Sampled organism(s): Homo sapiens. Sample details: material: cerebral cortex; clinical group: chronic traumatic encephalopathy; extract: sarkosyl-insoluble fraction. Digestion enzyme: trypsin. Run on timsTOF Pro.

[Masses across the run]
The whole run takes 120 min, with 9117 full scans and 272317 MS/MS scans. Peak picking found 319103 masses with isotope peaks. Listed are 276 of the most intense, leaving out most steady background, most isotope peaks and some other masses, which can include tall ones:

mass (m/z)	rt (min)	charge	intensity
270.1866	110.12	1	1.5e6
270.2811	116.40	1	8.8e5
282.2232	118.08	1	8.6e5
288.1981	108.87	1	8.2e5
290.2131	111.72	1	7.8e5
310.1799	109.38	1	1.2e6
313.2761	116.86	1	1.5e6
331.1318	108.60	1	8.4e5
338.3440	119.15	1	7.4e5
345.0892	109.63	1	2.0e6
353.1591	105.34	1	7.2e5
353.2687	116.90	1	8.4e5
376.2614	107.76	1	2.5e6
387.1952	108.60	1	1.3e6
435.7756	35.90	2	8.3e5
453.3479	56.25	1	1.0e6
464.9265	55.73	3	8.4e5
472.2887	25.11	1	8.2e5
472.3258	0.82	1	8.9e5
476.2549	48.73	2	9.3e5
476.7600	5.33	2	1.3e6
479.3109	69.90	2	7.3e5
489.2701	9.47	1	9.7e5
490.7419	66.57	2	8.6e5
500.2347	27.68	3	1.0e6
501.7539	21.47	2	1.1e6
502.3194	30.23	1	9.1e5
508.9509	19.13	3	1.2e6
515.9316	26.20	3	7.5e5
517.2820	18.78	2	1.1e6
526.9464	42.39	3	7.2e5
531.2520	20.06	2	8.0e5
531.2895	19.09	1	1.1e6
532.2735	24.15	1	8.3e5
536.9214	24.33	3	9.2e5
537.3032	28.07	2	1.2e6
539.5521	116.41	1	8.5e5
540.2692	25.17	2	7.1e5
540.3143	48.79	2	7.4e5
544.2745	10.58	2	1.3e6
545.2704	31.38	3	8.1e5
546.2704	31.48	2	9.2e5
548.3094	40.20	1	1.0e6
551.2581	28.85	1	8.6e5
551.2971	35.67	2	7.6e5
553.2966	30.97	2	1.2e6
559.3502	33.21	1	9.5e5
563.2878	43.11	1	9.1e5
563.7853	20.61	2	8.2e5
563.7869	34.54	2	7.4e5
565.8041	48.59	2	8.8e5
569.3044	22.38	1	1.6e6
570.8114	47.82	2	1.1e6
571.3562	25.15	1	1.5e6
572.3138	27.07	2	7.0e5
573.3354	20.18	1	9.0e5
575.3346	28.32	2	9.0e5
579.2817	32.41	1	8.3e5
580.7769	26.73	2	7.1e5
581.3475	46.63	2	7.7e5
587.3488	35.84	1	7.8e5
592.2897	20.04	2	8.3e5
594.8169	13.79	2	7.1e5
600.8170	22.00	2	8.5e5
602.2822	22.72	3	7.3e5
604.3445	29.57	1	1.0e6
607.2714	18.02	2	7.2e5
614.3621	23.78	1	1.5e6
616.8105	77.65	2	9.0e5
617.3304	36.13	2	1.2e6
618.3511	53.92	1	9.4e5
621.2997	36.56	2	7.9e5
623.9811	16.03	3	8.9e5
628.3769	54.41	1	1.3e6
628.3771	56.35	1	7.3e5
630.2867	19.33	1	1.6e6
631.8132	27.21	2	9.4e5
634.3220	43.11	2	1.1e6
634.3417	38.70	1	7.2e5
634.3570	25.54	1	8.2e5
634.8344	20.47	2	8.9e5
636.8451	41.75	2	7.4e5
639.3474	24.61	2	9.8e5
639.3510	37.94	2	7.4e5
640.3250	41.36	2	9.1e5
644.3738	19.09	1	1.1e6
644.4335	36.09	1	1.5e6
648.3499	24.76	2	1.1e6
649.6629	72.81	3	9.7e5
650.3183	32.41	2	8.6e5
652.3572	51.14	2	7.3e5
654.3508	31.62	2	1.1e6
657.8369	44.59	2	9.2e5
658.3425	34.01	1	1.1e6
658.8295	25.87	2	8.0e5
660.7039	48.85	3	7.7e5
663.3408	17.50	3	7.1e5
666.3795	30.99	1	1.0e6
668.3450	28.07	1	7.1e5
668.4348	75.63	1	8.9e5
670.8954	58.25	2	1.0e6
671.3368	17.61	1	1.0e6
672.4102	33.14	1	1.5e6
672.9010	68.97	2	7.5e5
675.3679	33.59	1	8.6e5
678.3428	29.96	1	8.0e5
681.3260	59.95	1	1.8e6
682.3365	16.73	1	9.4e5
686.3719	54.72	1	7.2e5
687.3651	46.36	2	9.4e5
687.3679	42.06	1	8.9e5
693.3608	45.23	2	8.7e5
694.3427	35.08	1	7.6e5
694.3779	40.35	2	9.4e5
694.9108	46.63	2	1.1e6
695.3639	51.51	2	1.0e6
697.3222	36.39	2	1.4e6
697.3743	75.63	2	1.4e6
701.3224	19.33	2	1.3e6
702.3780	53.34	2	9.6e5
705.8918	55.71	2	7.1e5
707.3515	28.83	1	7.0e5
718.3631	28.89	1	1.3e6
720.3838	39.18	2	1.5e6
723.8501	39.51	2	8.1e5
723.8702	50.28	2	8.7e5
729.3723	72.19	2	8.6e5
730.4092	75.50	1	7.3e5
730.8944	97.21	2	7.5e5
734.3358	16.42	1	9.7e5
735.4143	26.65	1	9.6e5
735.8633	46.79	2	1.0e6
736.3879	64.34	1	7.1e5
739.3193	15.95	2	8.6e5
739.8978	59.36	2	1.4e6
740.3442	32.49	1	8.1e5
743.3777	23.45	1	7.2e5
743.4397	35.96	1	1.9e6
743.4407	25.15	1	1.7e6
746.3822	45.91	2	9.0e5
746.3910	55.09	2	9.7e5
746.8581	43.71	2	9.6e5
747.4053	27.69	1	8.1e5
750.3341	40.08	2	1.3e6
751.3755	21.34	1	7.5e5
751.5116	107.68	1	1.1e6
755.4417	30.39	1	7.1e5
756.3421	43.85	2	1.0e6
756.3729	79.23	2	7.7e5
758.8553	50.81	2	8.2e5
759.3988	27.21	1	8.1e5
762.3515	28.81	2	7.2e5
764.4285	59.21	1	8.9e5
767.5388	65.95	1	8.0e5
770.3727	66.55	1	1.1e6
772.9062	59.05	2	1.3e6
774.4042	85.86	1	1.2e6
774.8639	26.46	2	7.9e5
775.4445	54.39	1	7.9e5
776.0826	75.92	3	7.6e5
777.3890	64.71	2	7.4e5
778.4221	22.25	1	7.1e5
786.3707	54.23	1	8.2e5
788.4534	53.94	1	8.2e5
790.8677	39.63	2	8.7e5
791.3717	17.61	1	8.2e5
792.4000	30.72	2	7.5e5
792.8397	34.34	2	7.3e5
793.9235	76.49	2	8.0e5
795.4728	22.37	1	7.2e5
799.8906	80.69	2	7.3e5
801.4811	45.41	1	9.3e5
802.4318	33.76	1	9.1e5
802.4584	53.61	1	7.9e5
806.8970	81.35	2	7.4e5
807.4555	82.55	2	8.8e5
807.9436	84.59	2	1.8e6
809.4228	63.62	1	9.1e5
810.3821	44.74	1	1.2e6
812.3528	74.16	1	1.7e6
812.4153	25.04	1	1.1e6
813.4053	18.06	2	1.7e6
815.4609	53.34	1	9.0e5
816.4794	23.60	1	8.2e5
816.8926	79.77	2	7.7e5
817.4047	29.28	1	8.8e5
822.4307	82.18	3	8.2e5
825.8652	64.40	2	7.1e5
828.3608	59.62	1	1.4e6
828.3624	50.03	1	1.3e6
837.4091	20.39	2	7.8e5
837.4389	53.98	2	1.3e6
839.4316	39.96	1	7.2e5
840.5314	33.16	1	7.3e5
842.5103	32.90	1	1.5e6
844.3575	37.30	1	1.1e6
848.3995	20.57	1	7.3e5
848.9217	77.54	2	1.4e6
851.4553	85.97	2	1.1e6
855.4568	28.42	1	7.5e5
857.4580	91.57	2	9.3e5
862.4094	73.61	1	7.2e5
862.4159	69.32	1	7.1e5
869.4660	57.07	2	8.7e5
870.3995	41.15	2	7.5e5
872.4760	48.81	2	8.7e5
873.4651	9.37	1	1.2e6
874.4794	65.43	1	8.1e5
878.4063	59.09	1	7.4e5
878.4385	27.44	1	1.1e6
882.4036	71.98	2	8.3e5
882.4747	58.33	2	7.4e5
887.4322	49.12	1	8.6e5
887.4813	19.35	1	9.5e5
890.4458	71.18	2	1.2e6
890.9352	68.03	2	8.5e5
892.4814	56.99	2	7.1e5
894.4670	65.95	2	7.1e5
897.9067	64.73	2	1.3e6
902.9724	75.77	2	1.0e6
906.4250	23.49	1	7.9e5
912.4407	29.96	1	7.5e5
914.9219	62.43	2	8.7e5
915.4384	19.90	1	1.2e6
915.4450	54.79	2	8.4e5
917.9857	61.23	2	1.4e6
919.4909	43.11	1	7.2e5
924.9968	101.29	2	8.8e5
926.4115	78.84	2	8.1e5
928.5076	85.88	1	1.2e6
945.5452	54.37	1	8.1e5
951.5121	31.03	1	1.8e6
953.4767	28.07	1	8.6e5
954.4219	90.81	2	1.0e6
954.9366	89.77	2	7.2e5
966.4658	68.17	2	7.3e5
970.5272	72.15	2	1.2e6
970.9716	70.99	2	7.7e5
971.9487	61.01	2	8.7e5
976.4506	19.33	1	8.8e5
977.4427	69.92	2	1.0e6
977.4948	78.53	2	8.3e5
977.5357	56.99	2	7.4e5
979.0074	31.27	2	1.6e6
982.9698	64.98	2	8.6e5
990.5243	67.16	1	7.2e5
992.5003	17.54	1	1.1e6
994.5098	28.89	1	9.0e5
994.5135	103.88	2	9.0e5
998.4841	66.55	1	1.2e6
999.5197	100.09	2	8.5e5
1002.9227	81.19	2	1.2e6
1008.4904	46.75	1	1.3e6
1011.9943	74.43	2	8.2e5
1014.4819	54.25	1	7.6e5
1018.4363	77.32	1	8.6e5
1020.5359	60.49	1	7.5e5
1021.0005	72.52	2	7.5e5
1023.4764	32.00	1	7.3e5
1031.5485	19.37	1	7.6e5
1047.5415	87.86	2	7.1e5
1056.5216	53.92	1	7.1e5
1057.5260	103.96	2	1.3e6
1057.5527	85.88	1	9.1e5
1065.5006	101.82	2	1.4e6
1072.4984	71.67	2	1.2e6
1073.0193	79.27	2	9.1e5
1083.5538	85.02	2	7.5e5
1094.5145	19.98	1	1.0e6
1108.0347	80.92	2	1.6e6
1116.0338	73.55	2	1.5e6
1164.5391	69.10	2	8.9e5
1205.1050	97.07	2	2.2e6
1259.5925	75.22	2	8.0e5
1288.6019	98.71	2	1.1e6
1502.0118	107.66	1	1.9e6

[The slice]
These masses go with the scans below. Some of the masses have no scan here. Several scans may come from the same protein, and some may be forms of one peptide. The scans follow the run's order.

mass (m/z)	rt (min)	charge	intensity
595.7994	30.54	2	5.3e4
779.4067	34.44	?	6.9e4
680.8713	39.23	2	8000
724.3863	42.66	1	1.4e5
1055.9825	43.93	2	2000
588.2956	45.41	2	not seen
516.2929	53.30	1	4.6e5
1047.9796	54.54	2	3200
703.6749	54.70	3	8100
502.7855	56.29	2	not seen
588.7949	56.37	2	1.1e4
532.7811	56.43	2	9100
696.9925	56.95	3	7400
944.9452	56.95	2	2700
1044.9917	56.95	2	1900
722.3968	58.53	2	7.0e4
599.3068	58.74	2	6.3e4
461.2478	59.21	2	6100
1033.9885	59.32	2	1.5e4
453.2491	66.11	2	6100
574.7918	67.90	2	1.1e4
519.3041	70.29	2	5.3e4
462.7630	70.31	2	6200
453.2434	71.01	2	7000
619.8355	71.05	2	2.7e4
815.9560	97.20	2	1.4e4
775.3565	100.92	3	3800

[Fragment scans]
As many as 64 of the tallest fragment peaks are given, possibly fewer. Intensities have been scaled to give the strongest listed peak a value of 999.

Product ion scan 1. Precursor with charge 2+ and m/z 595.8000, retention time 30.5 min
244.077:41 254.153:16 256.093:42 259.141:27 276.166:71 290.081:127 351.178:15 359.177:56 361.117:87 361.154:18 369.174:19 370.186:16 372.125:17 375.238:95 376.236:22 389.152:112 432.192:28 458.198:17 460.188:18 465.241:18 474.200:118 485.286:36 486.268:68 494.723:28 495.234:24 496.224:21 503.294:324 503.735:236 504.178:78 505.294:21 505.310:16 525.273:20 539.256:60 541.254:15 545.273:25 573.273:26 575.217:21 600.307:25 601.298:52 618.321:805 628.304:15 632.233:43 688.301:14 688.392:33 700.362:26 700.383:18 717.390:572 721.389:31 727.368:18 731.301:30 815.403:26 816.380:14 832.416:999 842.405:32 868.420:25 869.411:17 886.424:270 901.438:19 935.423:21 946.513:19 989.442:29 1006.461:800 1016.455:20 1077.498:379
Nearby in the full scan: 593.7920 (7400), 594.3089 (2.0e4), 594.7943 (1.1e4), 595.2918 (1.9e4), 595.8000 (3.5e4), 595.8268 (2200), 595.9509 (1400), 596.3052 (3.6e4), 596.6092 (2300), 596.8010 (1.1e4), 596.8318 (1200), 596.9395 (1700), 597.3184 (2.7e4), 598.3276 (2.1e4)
Best candidate: LAC(+71.04)DVDQVTR
Conf.: secure
Protein: DNA-dependent protein kinase catalytic subunit (PRKDC, P78527)
Annotation: y2 = 276.166; y3 = 375.238; y4 = 503.294; y5 = 618.321; y6 = 717.390; y7 = 832.416; y8 = 1006.461; y8(2+) = 503.735; y9 = 1077.498; y9(2+) = 539.256; b3 = 359.177; b4 = 474.200; b5 = 573.273; b6 = 688.301; y2-NH3 = 259.141; y4-H2O = 485.286; y4-NH3 = 486.268; y5-H2O = 600.307; y5-NH3 = 601.298; y6-NH3 = 700.362; y7-NH3 = 815.403; y8-NH3 = 989.442; y8-H2O(2+) = 494.723; a5 = 545.273; int. C(+71.04)D = 290.081; int. AC(+71.04)D = 361.117; int. C(+71.04)DV = 389.152; int. AC(+71.04)DV = 460.188; int. C(+71.04)DVD = 504.178

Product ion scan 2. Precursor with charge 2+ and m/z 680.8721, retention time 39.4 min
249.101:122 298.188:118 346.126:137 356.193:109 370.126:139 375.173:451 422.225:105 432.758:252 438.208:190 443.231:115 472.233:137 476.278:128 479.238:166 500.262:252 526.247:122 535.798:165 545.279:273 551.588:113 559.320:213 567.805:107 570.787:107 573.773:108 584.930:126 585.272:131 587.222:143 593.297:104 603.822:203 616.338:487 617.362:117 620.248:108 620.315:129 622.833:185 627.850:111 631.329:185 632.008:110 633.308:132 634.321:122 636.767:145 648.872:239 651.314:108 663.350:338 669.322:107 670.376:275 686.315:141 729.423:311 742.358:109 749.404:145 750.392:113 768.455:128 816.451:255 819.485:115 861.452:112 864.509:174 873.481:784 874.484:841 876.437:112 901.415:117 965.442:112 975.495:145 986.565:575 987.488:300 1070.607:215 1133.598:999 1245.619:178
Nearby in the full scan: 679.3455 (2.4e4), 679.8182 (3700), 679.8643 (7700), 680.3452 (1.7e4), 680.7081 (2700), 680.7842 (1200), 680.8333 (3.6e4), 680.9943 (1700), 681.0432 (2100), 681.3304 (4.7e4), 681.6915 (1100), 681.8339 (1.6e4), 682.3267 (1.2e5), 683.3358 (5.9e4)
Best candidate: VQM(+15.99)LGSLGGQINK
Conf.: secure
Protein: DNA-dependent protein kinase catalytic subunit (PRKDC, P78527)
Annotation: y5 = 559.320; y6 = 616.338; y7 = 729.423; y8 = 816.451; y9 = 873.481; y10 = 986.565; y11 = 1133.598; y12(2+) = 631.329; b3 = 375.173; b5 = 545.279; b10 = 987.488; int. QIN = 356.193; y9 iso1 = 874.484

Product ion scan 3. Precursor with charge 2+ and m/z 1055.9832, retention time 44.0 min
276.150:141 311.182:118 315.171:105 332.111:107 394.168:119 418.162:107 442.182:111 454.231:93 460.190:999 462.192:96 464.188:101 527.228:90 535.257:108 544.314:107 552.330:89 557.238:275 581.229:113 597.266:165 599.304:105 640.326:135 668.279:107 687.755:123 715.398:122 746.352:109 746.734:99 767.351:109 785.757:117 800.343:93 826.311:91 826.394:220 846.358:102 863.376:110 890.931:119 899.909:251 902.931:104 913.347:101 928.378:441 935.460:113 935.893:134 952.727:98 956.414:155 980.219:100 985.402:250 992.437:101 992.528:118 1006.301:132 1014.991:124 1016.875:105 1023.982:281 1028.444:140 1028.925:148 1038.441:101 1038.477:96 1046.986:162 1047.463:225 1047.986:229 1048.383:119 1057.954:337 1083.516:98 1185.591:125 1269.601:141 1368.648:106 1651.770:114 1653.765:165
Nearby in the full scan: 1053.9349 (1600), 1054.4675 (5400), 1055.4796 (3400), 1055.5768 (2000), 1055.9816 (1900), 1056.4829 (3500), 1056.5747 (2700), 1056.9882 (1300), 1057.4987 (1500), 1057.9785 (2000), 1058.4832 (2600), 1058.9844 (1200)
Best candidate: not identified

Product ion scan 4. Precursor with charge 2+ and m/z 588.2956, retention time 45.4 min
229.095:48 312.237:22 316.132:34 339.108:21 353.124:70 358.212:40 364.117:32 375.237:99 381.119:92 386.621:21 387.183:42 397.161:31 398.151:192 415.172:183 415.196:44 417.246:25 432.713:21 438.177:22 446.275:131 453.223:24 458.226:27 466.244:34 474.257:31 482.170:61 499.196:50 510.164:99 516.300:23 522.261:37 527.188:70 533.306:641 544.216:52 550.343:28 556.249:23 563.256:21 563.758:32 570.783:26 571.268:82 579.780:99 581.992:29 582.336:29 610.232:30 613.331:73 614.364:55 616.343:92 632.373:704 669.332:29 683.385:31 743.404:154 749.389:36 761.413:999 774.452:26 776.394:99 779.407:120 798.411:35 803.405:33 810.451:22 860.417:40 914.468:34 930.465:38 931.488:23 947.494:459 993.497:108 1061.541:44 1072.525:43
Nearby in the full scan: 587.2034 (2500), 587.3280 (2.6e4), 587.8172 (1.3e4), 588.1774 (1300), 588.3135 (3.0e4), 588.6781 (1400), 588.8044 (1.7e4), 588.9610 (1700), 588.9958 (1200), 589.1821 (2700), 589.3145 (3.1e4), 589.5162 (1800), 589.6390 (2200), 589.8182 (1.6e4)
Best candidate: NNWEVSALSR
Conf.: secure
Protein: DNA-dependent protein kinase catalytic subunit (PRKDC, P78527)
Annotation: y3 = 375.237; y4 = 446.275; y5 = 533.306; y6 = 632.373; y7 = 761.413; y8 = 947.494; y8(2+) = 474.257; y9 = 1061.541; b2 = 229.095; b3 = 415.172; b4 = 544.216; y3-NH3 = 358.212; y6-H2O = 614.364; y7-H2O = 743.404; y8-NH3 = 930.465; y9-H2O(2+) = 522.261; b3-H2O = 397.161; b3-NH3 = 398.151; b4-NH3 = 527.188; a3 = 387.183; parent-NH3(2+) = 579.780; int. WE = 316.132; int. WEV = 415.196

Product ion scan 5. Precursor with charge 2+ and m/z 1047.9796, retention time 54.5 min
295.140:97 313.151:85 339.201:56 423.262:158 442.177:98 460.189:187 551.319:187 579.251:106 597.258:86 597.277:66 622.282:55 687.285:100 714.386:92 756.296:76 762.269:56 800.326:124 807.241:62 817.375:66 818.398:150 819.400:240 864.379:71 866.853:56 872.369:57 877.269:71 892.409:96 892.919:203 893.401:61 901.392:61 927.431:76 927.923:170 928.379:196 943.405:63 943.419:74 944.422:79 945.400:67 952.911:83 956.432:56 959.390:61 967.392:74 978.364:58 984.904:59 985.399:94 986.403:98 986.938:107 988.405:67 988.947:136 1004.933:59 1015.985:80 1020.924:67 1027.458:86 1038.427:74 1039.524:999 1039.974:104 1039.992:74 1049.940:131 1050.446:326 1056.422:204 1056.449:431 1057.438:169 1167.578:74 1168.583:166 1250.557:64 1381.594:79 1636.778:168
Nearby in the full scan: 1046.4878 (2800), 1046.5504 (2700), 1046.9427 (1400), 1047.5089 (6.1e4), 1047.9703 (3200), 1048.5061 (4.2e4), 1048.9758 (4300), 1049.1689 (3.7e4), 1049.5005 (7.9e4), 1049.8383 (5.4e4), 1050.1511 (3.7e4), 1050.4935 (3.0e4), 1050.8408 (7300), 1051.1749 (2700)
Best candidate: (+27.99)-ATQMPEGGQGAPPMYQLYK
Conf.: favoured
Also possible: AT(+27.99)QMPEGGQGAPPMYQLYK, outside chance
Protein: DNA-dependent protein kinase catalytic subunit (PRKDC, P78527), if the peptide is right
Annotation for the first candidate: y3 = 423.262; y4 = 551.319; y5 = 714.386; y8 = 1039.524; y10 = 1167.578; y15(2+) = 818.398; b4 = 460.189; b8 = 800.326; b9 = 928.379; b10 = 985.399; b11 = 1056.449; b13 = 1250.557; b14 = 1381.594; b4-H2O = 442.177; b10-H2O = 967.392; b11-H2O = 1038.427; b10 iso1 = 986.403

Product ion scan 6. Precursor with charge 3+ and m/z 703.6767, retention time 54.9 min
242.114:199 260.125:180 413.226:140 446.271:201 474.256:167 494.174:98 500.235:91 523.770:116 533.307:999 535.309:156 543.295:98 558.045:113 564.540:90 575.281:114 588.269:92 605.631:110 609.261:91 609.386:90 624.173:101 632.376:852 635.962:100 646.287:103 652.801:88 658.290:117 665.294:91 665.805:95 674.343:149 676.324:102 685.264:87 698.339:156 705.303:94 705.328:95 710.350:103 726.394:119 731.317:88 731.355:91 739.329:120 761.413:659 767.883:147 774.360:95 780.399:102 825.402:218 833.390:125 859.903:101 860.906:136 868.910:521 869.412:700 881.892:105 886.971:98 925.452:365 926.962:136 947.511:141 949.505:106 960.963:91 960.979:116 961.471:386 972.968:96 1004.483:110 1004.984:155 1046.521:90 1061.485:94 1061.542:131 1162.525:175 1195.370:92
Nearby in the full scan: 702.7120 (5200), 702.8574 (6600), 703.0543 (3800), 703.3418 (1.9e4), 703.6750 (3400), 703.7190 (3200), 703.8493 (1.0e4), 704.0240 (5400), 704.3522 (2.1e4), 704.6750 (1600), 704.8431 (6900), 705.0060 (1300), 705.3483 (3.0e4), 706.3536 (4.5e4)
Against scan 4, the neutral mass is about 933.43 Da heavier. Recurring here: scan 4's y4, y5, y6, y7, y8, y8(2+) and y9. Shifted by that mass: scan 4's b2 to 1162.525 (b11 here).
Best candidate: TSALSDETKN(+0.98)NWEVSALSR
Conf.: probable
Protein: DNA-dependent protein kinase catalytic subunit (PRKDC, P78527)
Annotation: y4 = 446.271; y5 = 533.307; y6 = 632.376; y7 = 761.413; y8 = 947.511; y8(2+) = 474.256; y9 = 1061.542; y13(2+) = 767.883; y14(2+) = 825.402; y15(2+) = 868.910; y16(2+) = 925.452; y17(2+) = 960.963; y18(2+) = 1004.483; b3 = 260.125; b11 = 1162.525; b13(2+) = 739.329; y15-H2O(2+) = 859.903; b3-H2O = 242.114; b12-H2O(2+) = 665.805; y15(2+) iso1 = 869.412; y18(2+) iso1 = 1004.984

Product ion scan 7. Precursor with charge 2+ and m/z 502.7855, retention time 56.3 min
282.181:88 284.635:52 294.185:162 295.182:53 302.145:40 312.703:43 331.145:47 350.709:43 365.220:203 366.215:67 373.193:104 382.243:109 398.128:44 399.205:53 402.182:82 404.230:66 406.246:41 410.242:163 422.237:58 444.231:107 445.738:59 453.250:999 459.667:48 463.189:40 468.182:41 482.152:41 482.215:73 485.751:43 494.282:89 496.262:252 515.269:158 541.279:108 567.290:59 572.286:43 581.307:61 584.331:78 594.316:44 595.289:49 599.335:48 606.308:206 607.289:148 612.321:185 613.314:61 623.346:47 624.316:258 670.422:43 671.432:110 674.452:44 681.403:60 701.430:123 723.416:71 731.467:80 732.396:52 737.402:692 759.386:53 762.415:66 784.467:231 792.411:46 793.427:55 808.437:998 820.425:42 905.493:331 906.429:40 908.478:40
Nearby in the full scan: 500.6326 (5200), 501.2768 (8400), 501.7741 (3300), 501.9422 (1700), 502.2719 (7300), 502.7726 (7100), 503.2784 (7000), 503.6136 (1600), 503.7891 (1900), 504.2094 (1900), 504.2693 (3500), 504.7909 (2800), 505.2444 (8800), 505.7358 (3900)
Best candidate: VPALQMAFK
Conf.: secure
Protein: DNA-dependent protein kinase catalytic subunit (PRKDC, P78527)
Annotation: y2 = 294.185; y3 = 365.220; y4 = 496.262; y5 = 624.316; y6 = 737.402; y7 = 808.437; y8 = 905.493; y8(2+) = 453.250; y5-NH3 = 607.289; int. PAL = 282.181; int. QMA = 331.145; int. LQM = 373.193; int. PALQ = 410.242; int. ALQM = 444.231; int. PALQM = 541.279; int. PALQMA = 612.321

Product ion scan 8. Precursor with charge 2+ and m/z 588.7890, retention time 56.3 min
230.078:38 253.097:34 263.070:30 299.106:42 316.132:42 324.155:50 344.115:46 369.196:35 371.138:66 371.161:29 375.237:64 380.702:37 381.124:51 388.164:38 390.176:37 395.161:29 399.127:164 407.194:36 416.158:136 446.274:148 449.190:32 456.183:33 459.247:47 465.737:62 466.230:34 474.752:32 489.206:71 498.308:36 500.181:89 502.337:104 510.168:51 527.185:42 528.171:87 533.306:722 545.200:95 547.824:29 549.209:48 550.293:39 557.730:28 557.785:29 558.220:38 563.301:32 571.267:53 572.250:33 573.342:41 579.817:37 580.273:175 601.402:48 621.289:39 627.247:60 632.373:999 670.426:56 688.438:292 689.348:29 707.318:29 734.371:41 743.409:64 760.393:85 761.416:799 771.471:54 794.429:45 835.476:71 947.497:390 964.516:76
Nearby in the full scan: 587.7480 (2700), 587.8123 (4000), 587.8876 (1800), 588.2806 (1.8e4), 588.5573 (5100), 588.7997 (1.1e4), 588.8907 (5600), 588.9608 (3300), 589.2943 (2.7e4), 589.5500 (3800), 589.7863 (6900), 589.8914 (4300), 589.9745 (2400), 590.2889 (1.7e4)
Against scan 4, this peptide measures about 0.99 Da heavier. The peaks in common include scan 4's y3, y4, y5, y6, y7 and y8. Moved by the same mass: scan 4's b2 to 230.078, b3 to 416.158, b4 to 545.200.
Best candidate: NN(+0.98)WEVSALSR
Conf.: probable
Also possible: N(+0.98)NWEVSALSR, outside chance
Protein: DNA-dependent protein kinase catalytic subunit (PRKDC, P78527)
Annotation for the first candidate: y3 = 375.237; y4 = 446.274; y5 = 533.306; y6 = 632.373; y7 = 761.416; y8 = 947.497; b2 = 230.078; b3 = 416.158; b4 = 545.200; y7-H2O = 743.409; y8-NH3(2+) = 465.737; b3-NH3 = 399.127; b4-H2O = 527.185; b4-NH3 = 528.171; b5-NH3 = 627.247; a3 = 388.164; parent-NH3(2+) = 580.273; int. WE = 316.132

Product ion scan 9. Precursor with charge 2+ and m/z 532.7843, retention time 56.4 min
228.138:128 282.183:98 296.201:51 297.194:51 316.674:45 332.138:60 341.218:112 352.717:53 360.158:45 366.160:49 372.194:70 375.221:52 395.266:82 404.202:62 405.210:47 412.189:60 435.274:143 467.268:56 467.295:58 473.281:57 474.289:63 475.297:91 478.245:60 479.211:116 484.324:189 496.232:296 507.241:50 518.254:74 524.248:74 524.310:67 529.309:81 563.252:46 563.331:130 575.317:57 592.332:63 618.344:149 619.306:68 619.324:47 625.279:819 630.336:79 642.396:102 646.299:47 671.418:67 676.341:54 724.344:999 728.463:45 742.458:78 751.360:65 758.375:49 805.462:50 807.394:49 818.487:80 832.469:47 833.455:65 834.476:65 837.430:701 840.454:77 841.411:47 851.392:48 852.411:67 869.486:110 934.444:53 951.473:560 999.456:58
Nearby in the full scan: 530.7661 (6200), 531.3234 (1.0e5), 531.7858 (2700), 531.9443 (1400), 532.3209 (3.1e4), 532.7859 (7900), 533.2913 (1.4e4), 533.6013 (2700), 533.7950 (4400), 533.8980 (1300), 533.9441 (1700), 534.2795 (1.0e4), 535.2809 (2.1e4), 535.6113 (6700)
Best candidate: INLVEFC(+71.04)R
Conf.: secure
Protein: DNA-dependent protein kinase catalytic subunit (PRKDC, P78527)
Annotation: y3 = 496.232; y4 = 625.279; y5 = 724.344; y6 = 837.430; y7 = 951.473; b2 = 228.138; b3 = 341.218; y2-NH3 = 332.138; y3-NH3 = 479.211; y7-NH3 = 934.444

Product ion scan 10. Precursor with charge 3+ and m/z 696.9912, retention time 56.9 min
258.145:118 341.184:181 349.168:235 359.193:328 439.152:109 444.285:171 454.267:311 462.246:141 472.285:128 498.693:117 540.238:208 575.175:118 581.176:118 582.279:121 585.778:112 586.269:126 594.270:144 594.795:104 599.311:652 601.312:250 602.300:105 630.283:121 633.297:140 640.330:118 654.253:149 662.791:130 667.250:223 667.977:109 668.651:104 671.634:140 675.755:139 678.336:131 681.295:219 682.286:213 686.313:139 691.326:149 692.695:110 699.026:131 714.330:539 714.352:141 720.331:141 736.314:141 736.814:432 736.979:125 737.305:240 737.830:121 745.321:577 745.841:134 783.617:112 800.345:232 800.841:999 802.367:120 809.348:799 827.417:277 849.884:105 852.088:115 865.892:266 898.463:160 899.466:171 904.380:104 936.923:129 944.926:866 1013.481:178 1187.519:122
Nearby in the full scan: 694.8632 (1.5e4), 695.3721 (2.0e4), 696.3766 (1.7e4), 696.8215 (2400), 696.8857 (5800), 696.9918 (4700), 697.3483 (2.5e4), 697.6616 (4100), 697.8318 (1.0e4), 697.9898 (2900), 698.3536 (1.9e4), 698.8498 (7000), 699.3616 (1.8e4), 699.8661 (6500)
Best candidate: SLGTIQQC(+71.04)C(+71.04)DAIDHLC(+71.04)R
Conf.: secure
Protein: DNA-dependent protein kinase catalytic subunit (PRKDC, P78527)
Annotation: y2 = 349.168; y3 = 462.246; y4 = 599.311; y5 = 714.330; y6 = 827.417; y7 = 898.463; y8 = 1013.481; y9 = 1187.519; y9(2+) = 594.270; y10(2+) = 681.295; y11(2+) = 745.321; y12(2+) = 809.348; y13(2+) = 865.892; y15(2+) = 944.926; y15(3+) = 630.283; y16(3+) = 667.977; b3 = 258.145; b4 = 359.193; b5 = 472.285; y4-NH3 = 582.279; y11-H2O(2+) = 736.314; y11-NH3(2+) = 736.814; y12-H2O(2+) = 800.345; y12-NH3(2+) = 800.841; b4-H2O = 341.184; b5-H2O = 454.267; a5 = 444.285; parent-NH3(3+) = 691.326; y7 iso1 = 899.466

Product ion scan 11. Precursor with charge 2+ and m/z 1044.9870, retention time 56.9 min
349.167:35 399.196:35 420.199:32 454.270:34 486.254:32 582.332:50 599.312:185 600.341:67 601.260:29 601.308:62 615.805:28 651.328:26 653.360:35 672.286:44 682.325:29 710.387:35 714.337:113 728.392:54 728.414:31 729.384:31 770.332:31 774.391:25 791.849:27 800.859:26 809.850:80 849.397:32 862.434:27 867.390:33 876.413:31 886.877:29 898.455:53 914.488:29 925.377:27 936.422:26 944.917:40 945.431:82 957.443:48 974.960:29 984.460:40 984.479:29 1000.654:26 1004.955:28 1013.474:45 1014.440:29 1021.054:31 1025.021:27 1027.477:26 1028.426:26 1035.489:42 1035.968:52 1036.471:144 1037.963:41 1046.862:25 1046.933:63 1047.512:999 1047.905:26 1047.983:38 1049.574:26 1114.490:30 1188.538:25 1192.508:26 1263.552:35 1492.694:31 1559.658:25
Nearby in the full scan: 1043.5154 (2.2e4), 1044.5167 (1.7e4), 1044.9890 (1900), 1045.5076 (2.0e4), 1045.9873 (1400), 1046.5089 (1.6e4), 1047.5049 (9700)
Same neutral mass as scan 10, in a different charge state and at about the same time. Recurring here: scan 10's y2, y4, y5, y7, y8 and y15(2+).
Best candidate: SLGTIQQC(+71.04)C(+71.04)DAIDHLC(+71.04)R
Conf.: secure
Protein: DNA-dependent protein kinase catalytic subunit (PRKDC, P78527)
Annotation: y2 = 349.167; y4 = 599.312; y5 = 714.337; y7 = 898.455; y8 = 1013.474; y15(2+) = 944.917; b6 = 600.341; b7 = 728.392; y10-H2O(2+) = 672.286; y15-NH3(2+) = 936.422; b5-H2O = 454.270; b6-H2O = 582.332; b7-H2O = 710.387; parent-H2O(2+) = 1035.968; parent-NH3(2+) = 1036.471

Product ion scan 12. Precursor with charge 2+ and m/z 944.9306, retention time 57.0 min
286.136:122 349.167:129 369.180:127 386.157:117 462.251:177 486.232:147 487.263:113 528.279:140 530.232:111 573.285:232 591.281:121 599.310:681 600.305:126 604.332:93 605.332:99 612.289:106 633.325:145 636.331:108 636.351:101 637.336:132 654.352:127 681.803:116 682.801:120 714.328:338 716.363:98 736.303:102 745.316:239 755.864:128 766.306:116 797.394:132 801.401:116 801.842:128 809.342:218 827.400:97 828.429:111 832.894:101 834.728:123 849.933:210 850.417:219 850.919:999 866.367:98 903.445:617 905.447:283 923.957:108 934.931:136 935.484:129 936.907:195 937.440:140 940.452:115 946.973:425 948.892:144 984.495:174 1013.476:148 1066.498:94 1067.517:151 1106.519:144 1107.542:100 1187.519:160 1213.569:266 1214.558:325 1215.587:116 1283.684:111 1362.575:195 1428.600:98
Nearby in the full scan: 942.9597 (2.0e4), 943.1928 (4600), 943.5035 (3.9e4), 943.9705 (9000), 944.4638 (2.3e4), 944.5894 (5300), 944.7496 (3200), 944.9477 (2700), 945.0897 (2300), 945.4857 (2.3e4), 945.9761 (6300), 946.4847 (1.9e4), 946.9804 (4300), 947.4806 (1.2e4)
Against scan 10, the neutral mass is about 200.11 Da lighter. The two peak together, so the shorter may have broken off the longer in the ion source. The peaks in common include that scan's y3, y4, y5, y6, y8, y9, y11(2+) and y12(2+).
Best candidate: GTIQQC(+71.04)C(+71.04)DAIDHLC(+71.04)R
Conf.: secure
Protein: DNA-dependent protein kinase catalytic subunit (PRKDC, P78527)
Annotation: y2 = 349.167; y3 = 462.251; y4 = 599.310; y5 = 714.328; y6 = 827.400; y8 = 1013.476; y9 = 1187.519; y11(2+) = 745.316; y12(2+) = 809.342; b5 = 528.279; y11-H2O(2+) = 736.303

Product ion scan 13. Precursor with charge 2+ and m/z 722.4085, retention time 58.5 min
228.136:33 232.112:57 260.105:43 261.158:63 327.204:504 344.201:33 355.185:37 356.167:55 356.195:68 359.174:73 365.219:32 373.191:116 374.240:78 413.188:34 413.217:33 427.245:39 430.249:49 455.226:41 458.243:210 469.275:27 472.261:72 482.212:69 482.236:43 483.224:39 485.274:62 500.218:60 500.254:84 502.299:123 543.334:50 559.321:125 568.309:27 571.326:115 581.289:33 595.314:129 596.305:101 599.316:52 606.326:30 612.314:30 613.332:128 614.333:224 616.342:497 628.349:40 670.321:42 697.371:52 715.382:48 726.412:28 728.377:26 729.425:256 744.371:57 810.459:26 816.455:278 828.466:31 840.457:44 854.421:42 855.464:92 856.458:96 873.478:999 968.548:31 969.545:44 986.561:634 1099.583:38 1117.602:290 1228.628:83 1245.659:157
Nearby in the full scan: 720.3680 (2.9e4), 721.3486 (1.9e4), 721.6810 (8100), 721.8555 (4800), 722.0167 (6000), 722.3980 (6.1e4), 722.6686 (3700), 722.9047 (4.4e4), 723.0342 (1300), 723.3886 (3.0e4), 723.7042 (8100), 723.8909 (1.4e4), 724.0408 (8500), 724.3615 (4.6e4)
Compared with scan 2, this peptide measures about 83.07 Da heavier. Shared peaks include scan 2's y5, y6, y7, y8, y9 and y10. Moved by the same mass: that scan's b3 to 458.243 (b4 here), b5 to 628.349 (b6 here).
Best candidate: VVQMLGSLGGQINK
Conf.: secure
Protein: DNA-dependent protein kinase catalytic subunit (PRKDC, P78527)
Annotation: y2 = 261.158; y3 = 374.240; y4 = 502.299; y5 = 559.321; y6 = 616.342; y7 = 729.425; y7(2+) = 365.219; y8 = 816.455; y9 = 873.478; y10 = 986.561; y11 = 1117.602; y12 = 1245.659; b3 = 327.204; b4 = 458.243; b5 = 571.326; b6 = 628.349; b7 = 715.382; b8 = 828.466; y4-NH3 = 485.274; y6-NH3 = 599.316; y9-H2O = 855.464; y9-NH3 = 856.458; y10-H2O = 968.548; y10-NH3 = 969.545; y11-H2O = 1099.583; y12-NH3 = 1228.628; y12-H2O(2+) = 614.333; b7-H2O = 697.371; b8-H2O = 810.459; a4 = 430.249; a5 = 543.334; int. VQ = 228.136; int. QM-CO = 232.112; int. QM = 260.105; int. QIN = 356.195; int. VQM = 359.174; int. QML = 373.191; int. GQIN = 413.217; int. VQML = 472.261

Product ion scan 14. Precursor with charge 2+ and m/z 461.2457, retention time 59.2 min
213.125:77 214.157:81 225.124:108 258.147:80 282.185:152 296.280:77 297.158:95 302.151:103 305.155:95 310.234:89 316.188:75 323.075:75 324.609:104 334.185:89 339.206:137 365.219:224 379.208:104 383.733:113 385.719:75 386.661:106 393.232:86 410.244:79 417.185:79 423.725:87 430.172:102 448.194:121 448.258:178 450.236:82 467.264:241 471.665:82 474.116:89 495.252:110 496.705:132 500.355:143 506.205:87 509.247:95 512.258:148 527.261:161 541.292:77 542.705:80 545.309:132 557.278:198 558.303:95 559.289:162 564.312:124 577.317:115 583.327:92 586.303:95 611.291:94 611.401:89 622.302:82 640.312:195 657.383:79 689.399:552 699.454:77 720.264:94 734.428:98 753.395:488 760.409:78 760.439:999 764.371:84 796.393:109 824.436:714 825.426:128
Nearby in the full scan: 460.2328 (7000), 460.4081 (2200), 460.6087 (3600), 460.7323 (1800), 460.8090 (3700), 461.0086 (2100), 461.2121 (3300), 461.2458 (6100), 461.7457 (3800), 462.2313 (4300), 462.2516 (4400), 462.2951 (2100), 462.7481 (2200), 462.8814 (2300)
Best candidate: PALQM(+15.99)AFK
Conf.: secure
Protein: DNA-dependent protein kinase catalytic subunit (PRKDC, P78527)
Annotation: y3 = 365.219; y4 = 512.258; y5 = 640.312; y6 = 753.395; y7 = 824.436; b3 = 282.185; b4 = 410.244; b5 = 557.278; y4-CH4SO = 448.258; y6-CH4SO = 689.399; y7-CH4SO = 760.439; b6-CH4SO = 564.312; b6-NH3 = 611.291

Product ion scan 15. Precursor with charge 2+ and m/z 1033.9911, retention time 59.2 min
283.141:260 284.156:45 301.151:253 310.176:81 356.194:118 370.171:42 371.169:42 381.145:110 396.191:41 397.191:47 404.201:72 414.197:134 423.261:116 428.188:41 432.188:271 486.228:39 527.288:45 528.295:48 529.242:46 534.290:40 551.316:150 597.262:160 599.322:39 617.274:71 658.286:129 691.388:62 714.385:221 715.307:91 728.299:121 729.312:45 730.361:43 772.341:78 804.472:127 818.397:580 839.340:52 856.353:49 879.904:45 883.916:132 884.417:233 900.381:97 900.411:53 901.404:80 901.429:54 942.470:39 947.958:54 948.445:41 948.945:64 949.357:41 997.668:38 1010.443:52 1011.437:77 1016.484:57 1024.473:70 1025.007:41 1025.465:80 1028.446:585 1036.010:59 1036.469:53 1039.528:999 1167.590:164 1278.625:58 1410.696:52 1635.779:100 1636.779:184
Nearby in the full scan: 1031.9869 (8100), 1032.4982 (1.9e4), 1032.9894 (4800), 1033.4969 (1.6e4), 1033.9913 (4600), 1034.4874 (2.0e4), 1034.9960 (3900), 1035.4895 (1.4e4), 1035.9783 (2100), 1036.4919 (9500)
Best candidate: ATQMPEGGQGAPPMYQLYK
Conf.: secure
Protein: DNA-dependent protein kinase catalytic subunit (PRKDC, P78527)
Annotation: y2 = 310.176; y3 = 423.261; y4 = 551.316; y5 = 714.385; y7 = 942.470; y8 = 1039.528; y10 = 1167.590; y15 = 1635.779; y15(2+) = 818.397; y16(2+) = 883.916; y17(2+) = 947.958; b3 = 301.151; b4 = 432.188; b5 = 529.242; b6 = 658.286; b7 = 715.307; b8 = 772.341; b9 = 900.381; b11 = 1028.446; y4-NH3 = 534.290; y11-NH3 = 1278.625; b3-H2O = 283.141; b11-H2O = 1010.443; b11-NH3 = 1011.437; parent-NH3(2+) = 1025.465; int. APPM = 397.191; int. PPMYQ = 617.274; int. PPMYQL = 730.361; y16(2+) iso1 = 884.417; y15 iso1 = 1636.779

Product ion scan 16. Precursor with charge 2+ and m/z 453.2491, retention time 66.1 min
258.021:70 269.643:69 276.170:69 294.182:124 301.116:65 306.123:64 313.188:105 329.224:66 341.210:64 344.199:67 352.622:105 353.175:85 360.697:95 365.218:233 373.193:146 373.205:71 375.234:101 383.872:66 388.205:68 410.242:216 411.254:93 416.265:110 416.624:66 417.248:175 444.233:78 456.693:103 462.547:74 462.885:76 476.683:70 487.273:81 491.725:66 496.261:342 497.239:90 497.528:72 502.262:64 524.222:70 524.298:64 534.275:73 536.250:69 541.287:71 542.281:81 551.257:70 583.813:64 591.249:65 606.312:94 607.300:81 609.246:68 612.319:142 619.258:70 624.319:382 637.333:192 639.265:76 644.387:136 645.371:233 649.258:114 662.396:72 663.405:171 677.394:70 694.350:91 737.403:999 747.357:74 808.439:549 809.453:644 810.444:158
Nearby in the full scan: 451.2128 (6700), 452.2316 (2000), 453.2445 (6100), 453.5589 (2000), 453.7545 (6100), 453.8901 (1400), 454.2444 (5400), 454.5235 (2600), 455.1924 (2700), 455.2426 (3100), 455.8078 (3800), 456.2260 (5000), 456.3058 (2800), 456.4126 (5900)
Compared with scan 14, the neutral mass is about 15.99 Da lighter. The peaks in common include that scan's b4 and y3. Shifted by that mass: scan 14's b5 to 541.287, y4 to 496.261, y5 to 624.319, y6 to 737.403, y7 to 808.439.
Best candidate: PALQMAFK
Conf.: secure
Protein: DNA-dependent protein kinase catalytic subunit (PRKDC, P78527)
Annotation: y2 = 294.182; y3 = 365.218; y4 = 496.261; y5 = 624.319; y6 = 737.403; y7 = 808.439; b4 = 410.242; b5 = 541.287; b6 = 612.319; y2-H2O = 276.170; int. ALQ = 313.188; int. LQM = 373.193

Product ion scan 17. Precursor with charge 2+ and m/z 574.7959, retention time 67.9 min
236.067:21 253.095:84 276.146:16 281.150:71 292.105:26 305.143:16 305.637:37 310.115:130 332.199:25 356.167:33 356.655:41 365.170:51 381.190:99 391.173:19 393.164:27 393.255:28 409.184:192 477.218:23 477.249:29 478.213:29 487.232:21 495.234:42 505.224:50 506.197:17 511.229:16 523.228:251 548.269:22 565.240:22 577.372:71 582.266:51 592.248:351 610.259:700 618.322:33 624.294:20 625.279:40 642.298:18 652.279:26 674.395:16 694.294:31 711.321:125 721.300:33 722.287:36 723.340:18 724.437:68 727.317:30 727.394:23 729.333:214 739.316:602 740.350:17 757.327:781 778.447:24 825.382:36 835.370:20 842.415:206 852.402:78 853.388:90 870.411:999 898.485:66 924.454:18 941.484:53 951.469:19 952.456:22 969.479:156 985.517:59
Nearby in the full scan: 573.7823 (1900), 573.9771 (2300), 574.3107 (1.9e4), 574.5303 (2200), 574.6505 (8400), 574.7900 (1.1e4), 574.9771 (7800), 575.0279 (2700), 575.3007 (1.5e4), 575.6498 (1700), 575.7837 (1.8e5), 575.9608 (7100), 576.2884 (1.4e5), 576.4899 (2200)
Best candidate: YSC(+71.04)FALFVK
Conf.: favoured
Protein: DNA-dependent protein kinase catalytic subunit (PRKDC, P78527), if the peptide is right
Annotation: y3 = 393.255; y5 = 577.372; y6 = 724.437; y7 = 898.485; y8 = 985.517

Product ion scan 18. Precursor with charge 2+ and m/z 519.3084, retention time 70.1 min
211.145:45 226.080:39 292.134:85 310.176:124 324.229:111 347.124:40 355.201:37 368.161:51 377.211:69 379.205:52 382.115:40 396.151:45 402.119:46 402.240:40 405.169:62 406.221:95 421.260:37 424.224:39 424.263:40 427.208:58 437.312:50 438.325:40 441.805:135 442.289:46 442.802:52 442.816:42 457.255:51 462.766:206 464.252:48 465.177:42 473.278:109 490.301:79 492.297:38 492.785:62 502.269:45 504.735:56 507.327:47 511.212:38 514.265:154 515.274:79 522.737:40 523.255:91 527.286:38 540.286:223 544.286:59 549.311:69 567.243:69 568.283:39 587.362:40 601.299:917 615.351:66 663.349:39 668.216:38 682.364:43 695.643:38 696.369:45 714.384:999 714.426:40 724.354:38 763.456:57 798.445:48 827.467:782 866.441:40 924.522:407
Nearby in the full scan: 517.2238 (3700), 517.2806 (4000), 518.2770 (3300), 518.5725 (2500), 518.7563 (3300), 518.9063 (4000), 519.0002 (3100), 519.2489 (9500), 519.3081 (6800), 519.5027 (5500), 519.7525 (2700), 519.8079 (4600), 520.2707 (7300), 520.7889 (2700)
Best candidate: LPLISGFYK
Conf.: secure
Protein: DNA-dependent protein kinase catalytic subunit (PRKDC, P78527)
Annotation: y2 = 310.176; y4 = 514.265; y5 = 601.299; y6 = 714.384; y7 = 827.467; y8 = 924.522; y8(2+) = 462.766; b2 = 211.145; b3 = 324.229; b4 = 437.312; y6-H2O = 696.369; int. GFY = 368.161; int. PLISGF = 615.351

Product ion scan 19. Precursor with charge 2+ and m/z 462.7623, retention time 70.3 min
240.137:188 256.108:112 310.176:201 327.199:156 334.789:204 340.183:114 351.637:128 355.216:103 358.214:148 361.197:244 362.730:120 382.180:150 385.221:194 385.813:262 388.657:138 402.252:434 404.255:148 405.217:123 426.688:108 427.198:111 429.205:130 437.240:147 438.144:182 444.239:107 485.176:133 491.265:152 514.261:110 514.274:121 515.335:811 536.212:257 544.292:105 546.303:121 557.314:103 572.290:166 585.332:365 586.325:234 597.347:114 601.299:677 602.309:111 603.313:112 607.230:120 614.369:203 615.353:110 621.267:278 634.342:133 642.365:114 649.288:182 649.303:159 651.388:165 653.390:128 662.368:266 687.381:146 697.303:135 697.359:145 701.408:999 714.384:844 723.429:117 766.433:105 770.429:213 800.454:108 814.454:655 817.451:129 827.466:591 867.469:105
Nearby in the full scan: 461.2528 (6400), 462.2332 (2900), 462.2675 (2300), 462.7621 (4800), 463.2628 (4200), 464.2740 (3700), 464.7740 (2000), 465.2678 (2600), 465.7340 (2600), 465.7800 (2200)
Compared with scan 18, this peptide measures about 113.09 Da lighter. The two peak together, so the shorter may have broken off the longer in the ion source. Shared peaks include that scan's y2, y4, y5, y6 and y7.
Best candidate: PLISGFYK
Conf.: secure
Protein: DNA-dependent protein kinase catalytic subunit (PRKDC, P78527)
Annotation: y2 = 310.176; y4 = 514.261; y5 = 601.299; y6 = 714.384; y7 = 827.466; b6 = 615.353; y6-NH3 = 697.359; int. ISGF = 405.217

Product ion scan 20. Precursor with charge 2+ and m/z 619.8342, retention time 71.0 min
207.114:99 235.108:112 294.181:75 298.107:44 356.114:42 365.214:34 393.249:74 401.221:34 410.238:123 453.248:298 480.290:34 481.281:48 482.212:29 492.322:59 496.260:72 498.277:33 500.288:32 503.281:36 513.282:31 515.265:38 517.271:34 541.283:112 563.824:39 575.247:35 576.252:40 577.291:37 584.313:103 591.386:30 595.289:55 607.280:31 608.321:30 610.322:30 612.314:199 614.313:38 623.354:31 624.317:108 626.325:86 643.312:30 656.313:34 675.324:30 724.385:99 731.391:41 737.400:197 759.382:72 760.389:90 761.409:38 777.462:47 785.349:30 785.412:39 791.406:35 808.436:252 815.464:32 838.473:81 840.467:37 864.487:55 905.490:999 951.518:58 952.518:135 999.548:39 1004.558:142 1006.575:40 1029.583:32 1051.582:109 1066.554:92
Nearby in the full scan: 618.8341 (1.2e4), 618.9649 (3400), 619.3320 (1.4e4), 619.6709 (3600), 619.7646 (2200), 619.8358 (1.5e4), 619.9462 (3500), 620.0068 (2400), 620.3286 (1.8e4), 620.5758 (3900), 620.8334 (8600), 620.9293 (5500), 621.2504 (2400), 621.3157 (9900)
Compared with scan 7, this peptide measures about 234.10 Da heavier. Recurring here: that scan's y2, y3, y4, y5, y6, y7, y8 and y8(2+).
Best candidate: AYVPALQMAFK
Conf.: secure
Protein: DNA-dependent protein kinase catalytic subunit (PRKDC, P78527)
Annotation: y2 = 294.181; y3 = 365.214; y4 = 496.260; y5 = 624.317; y6 = 737.400; y7 = 808.436; y8 = 905.490; y8(2+) = 453.248; y9 = 1004.558; y10(2+) = 584.313; b2 = 235.108; y7-NH3 = 791.406; a2 = 207.114; int. PALQ = 410.238; int. PALQM = 541.283; int. PALQMA = 612.314

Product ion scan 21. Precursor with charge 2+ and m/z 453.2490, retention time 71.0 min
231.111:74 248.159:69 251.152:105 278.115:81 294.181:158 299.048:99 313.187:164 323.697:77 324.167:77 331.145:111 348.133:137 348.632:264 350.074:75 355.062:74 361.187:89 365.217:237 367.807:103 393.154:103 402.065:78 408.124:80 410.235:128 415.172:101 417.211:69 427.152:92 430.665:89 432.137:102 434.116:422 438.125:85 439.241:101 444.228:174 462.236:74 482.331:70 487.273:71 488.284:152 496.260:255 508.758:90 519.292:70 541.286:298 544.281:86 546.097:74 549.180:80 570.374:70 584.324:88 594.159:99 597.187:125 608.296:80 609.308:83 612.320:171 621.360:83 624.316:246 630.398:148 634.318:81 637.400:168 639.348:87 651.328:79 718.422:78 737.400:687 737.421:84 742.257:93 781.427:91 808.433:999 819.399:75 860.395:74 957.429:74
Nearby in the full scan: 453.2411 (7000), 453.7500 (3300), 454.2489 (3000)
Same precursor as scan 16, but 5 min later. Recurring here: that scan's b5, b6, y2, y3, y4, y5, y6 and y7.
Best candidate: PALQMAFK
Conf.: secure
Protein: DNA-dependent protein kinase catalytic subunit (PRKDC, P78527)
Annotation: y2 = 294.181; y3 = 365.217; y4 = 496.260; y5 = 624.316; y6 = 737.400; y7 = 808.433; b4 = 410.235; b5 = 541.286; b6 = 612.320; a6 = 584.324; int. ALQ = 313.187; int. QMA = 331.145; int. ALQM = 444.228

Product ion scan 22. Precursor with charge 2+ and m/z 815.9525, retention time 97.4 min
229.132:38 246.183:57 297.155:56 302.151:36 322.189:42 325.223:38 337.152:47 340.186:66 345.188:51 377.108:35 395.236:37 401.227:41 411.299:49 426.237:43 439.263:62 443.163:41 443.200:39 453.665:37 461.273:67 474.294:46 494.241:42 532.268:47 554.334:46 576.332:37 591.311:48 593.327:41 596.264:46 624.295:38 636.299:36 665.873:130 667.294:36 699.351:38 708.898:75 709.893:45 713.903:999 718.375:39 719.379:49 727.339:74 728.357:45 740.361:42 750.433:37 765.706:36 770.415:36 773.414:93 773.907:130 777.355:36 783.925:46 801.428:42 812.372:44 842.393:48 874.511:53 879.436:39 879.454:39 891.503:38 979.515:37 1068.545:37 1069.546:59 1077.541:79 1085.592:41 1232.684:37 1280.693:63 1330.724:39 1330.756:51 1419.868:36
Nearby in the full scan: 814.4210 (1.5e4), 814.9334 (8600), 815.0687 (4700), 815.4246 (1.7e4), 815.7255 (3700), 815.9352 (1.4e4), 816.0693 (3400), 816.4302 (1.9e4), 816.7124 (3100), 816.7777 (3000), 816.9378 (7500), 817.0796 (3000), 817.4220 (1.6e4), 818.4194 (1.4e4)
Best candidate: GFPPSASLC(+71.04)LLDLVK
Conf.: probable
Protein: DNA-dependent protein kinase catalytic subunit (PRKDC, P78527)
Annotation: y2 = 246.183; y4 = 474.294; y7 = 874.511; y11 = 1232.684; y13(2+) = 713.903; b3 = 302.151

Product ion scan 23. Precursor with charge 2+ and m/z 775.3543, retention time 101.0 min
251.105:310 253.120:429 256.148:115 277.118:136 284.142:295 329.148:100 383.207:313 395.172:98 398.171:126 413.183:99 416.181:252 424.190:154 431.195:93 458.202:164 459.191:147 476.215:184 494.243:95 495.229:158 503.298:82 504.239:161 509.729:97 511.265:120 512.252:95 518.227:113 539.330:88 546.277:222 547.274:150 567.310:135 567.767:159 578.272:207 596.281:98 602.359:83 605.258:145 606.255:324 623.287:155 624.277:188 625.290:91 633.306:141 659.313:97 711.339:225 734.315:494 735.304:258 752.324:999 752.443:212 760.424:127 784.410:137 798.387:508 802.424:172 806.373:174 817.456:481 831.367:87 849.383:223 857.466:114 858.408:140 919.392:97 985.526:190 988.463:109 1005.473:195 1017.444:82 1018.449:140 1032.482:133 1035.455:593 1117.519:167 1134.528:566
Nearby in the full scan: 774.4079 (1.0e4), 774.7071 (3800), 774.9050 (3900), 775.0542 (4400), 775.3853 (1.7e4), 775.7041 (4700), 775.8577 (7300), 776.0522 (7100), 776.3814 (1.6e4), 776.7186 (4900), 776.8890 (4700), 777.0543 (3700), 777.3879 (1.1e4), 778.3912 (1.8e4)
Best candidate: QAEFFEPWVYSF
Conf.: secure
Protein: DNA-dependent protein kinase catalytic subunit (PRKDC, P78527)
Annotation: y2 = 253.120; y3 = 416.181; y6 = 798.387; b3 = 329.148; b4 = 476.215; b5 = 623.287; b6 = 752.324; b7 = 849.383; b8 = 1035.455; b9 = 1134.528; y3-H2O = 398.171; b4-H2O = 458.202; b4-NH3 = 459.191; b5-NH3 = 606.255; b6-H2O = 734.315; b6-NH3 = 735.304; b7-H2O = 831.367; b8-H2O = 1017.444; b8-NH3 = 1018.449; b9-NH3 = 1117.519; int. YS = 251.105; int. PW-CO = 256.148; int. EF = 277.118; int. PW = 284.142; int. PWV = 383.207; int. EPW-H2O = 395.172; int. EPW = 413.183; int. EFF = 424.190; int. AEFF = 495.229; int. EPWV = 512.252; int. PWVY = 546.277; int. PWVYS = 633.306

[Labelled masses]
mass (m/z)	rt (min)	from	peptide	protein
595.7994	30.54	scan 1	LAC(+71.04)DVDQVTR	PRKDC
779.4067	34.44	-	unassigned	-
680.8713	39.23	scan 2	VQM(+15.99)LGSLGGQINK	PRKDC
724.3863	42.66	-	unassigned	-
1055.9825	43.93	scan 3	unassigned	-
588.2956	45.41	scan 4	NNWEVSALSR	PRKDC
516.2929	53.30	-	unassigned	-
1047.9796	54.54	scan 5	(+27.99)-ATQMPEGGQGAPPMYQLYK (uncertain)	PRKDC, if the peptide is right
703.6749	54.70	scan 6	TSALSDETKN(+0.98)NWEVSALSR	PRKDC
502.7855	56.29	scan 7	VPALQMAFK	PRKDC
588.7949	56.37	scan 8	NN(+0.98)WEVSALSR (site uncertain)	PRKDC
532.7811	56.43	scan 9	INLVEFC(+71.04)R	PRKDC
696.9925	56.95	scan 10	SLGTIQQC(+71.04)C(+71.04)DAIDHLC(+71.04)R	PRKDC
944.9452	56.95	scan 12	GTIQQC(+71.04)C(+71.04)DAIDHLC(+71.04)R	PRKDC
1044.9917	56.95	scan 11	SLGTIQQC(+71.04)C(+71.04)DAIDHLC(+71.04)R	PRKDC
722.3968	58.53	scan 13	VVQMLGSLGGQINK	PRKDC
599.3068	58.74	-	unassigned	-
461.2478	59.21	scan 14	PALQM(+15.99)AFK	PRKDC
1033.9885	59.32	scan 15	ATQMPEGGQGAPPMYQLYK	PRKDC
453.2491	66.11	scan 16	PALQMAFK	PRKDC
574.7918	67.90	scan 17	YSC(+71.04)FALFVK (uncertain)	PRKDC, if the peptide is right
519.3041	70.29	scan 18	LPLISGFYK	PRKDC
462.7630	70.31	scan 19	PLISGFYK	PRKDC
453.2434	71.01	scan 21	PALQMAFK	PRKDC
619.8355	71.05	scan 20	AYVPALQMAFK	PRKDC
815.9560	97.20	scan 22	GFPPSASLC(+71.04)LLDLVK	PRKDC
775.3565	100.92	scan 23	QAEFFEPWVYSF	PRKDC

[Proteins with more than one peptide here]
- Scans 1, 2, 4, 6, 7, 8, 9, 10, 11, 12, 13, 14, 15, 16, 18, 19, 20, 21, 22 and 23: 16 peptides of DNA-dependent protein kinase catalytic subunit (PRKDC, P78527). These scans cover residues 624-631, 638-649, 660-668, 747-757, 802-820, 855-868, 945-963, 972-981, 1120-1136 and 1156-1170 of its 4128 residues. Scans 5 and 17 may belong here too.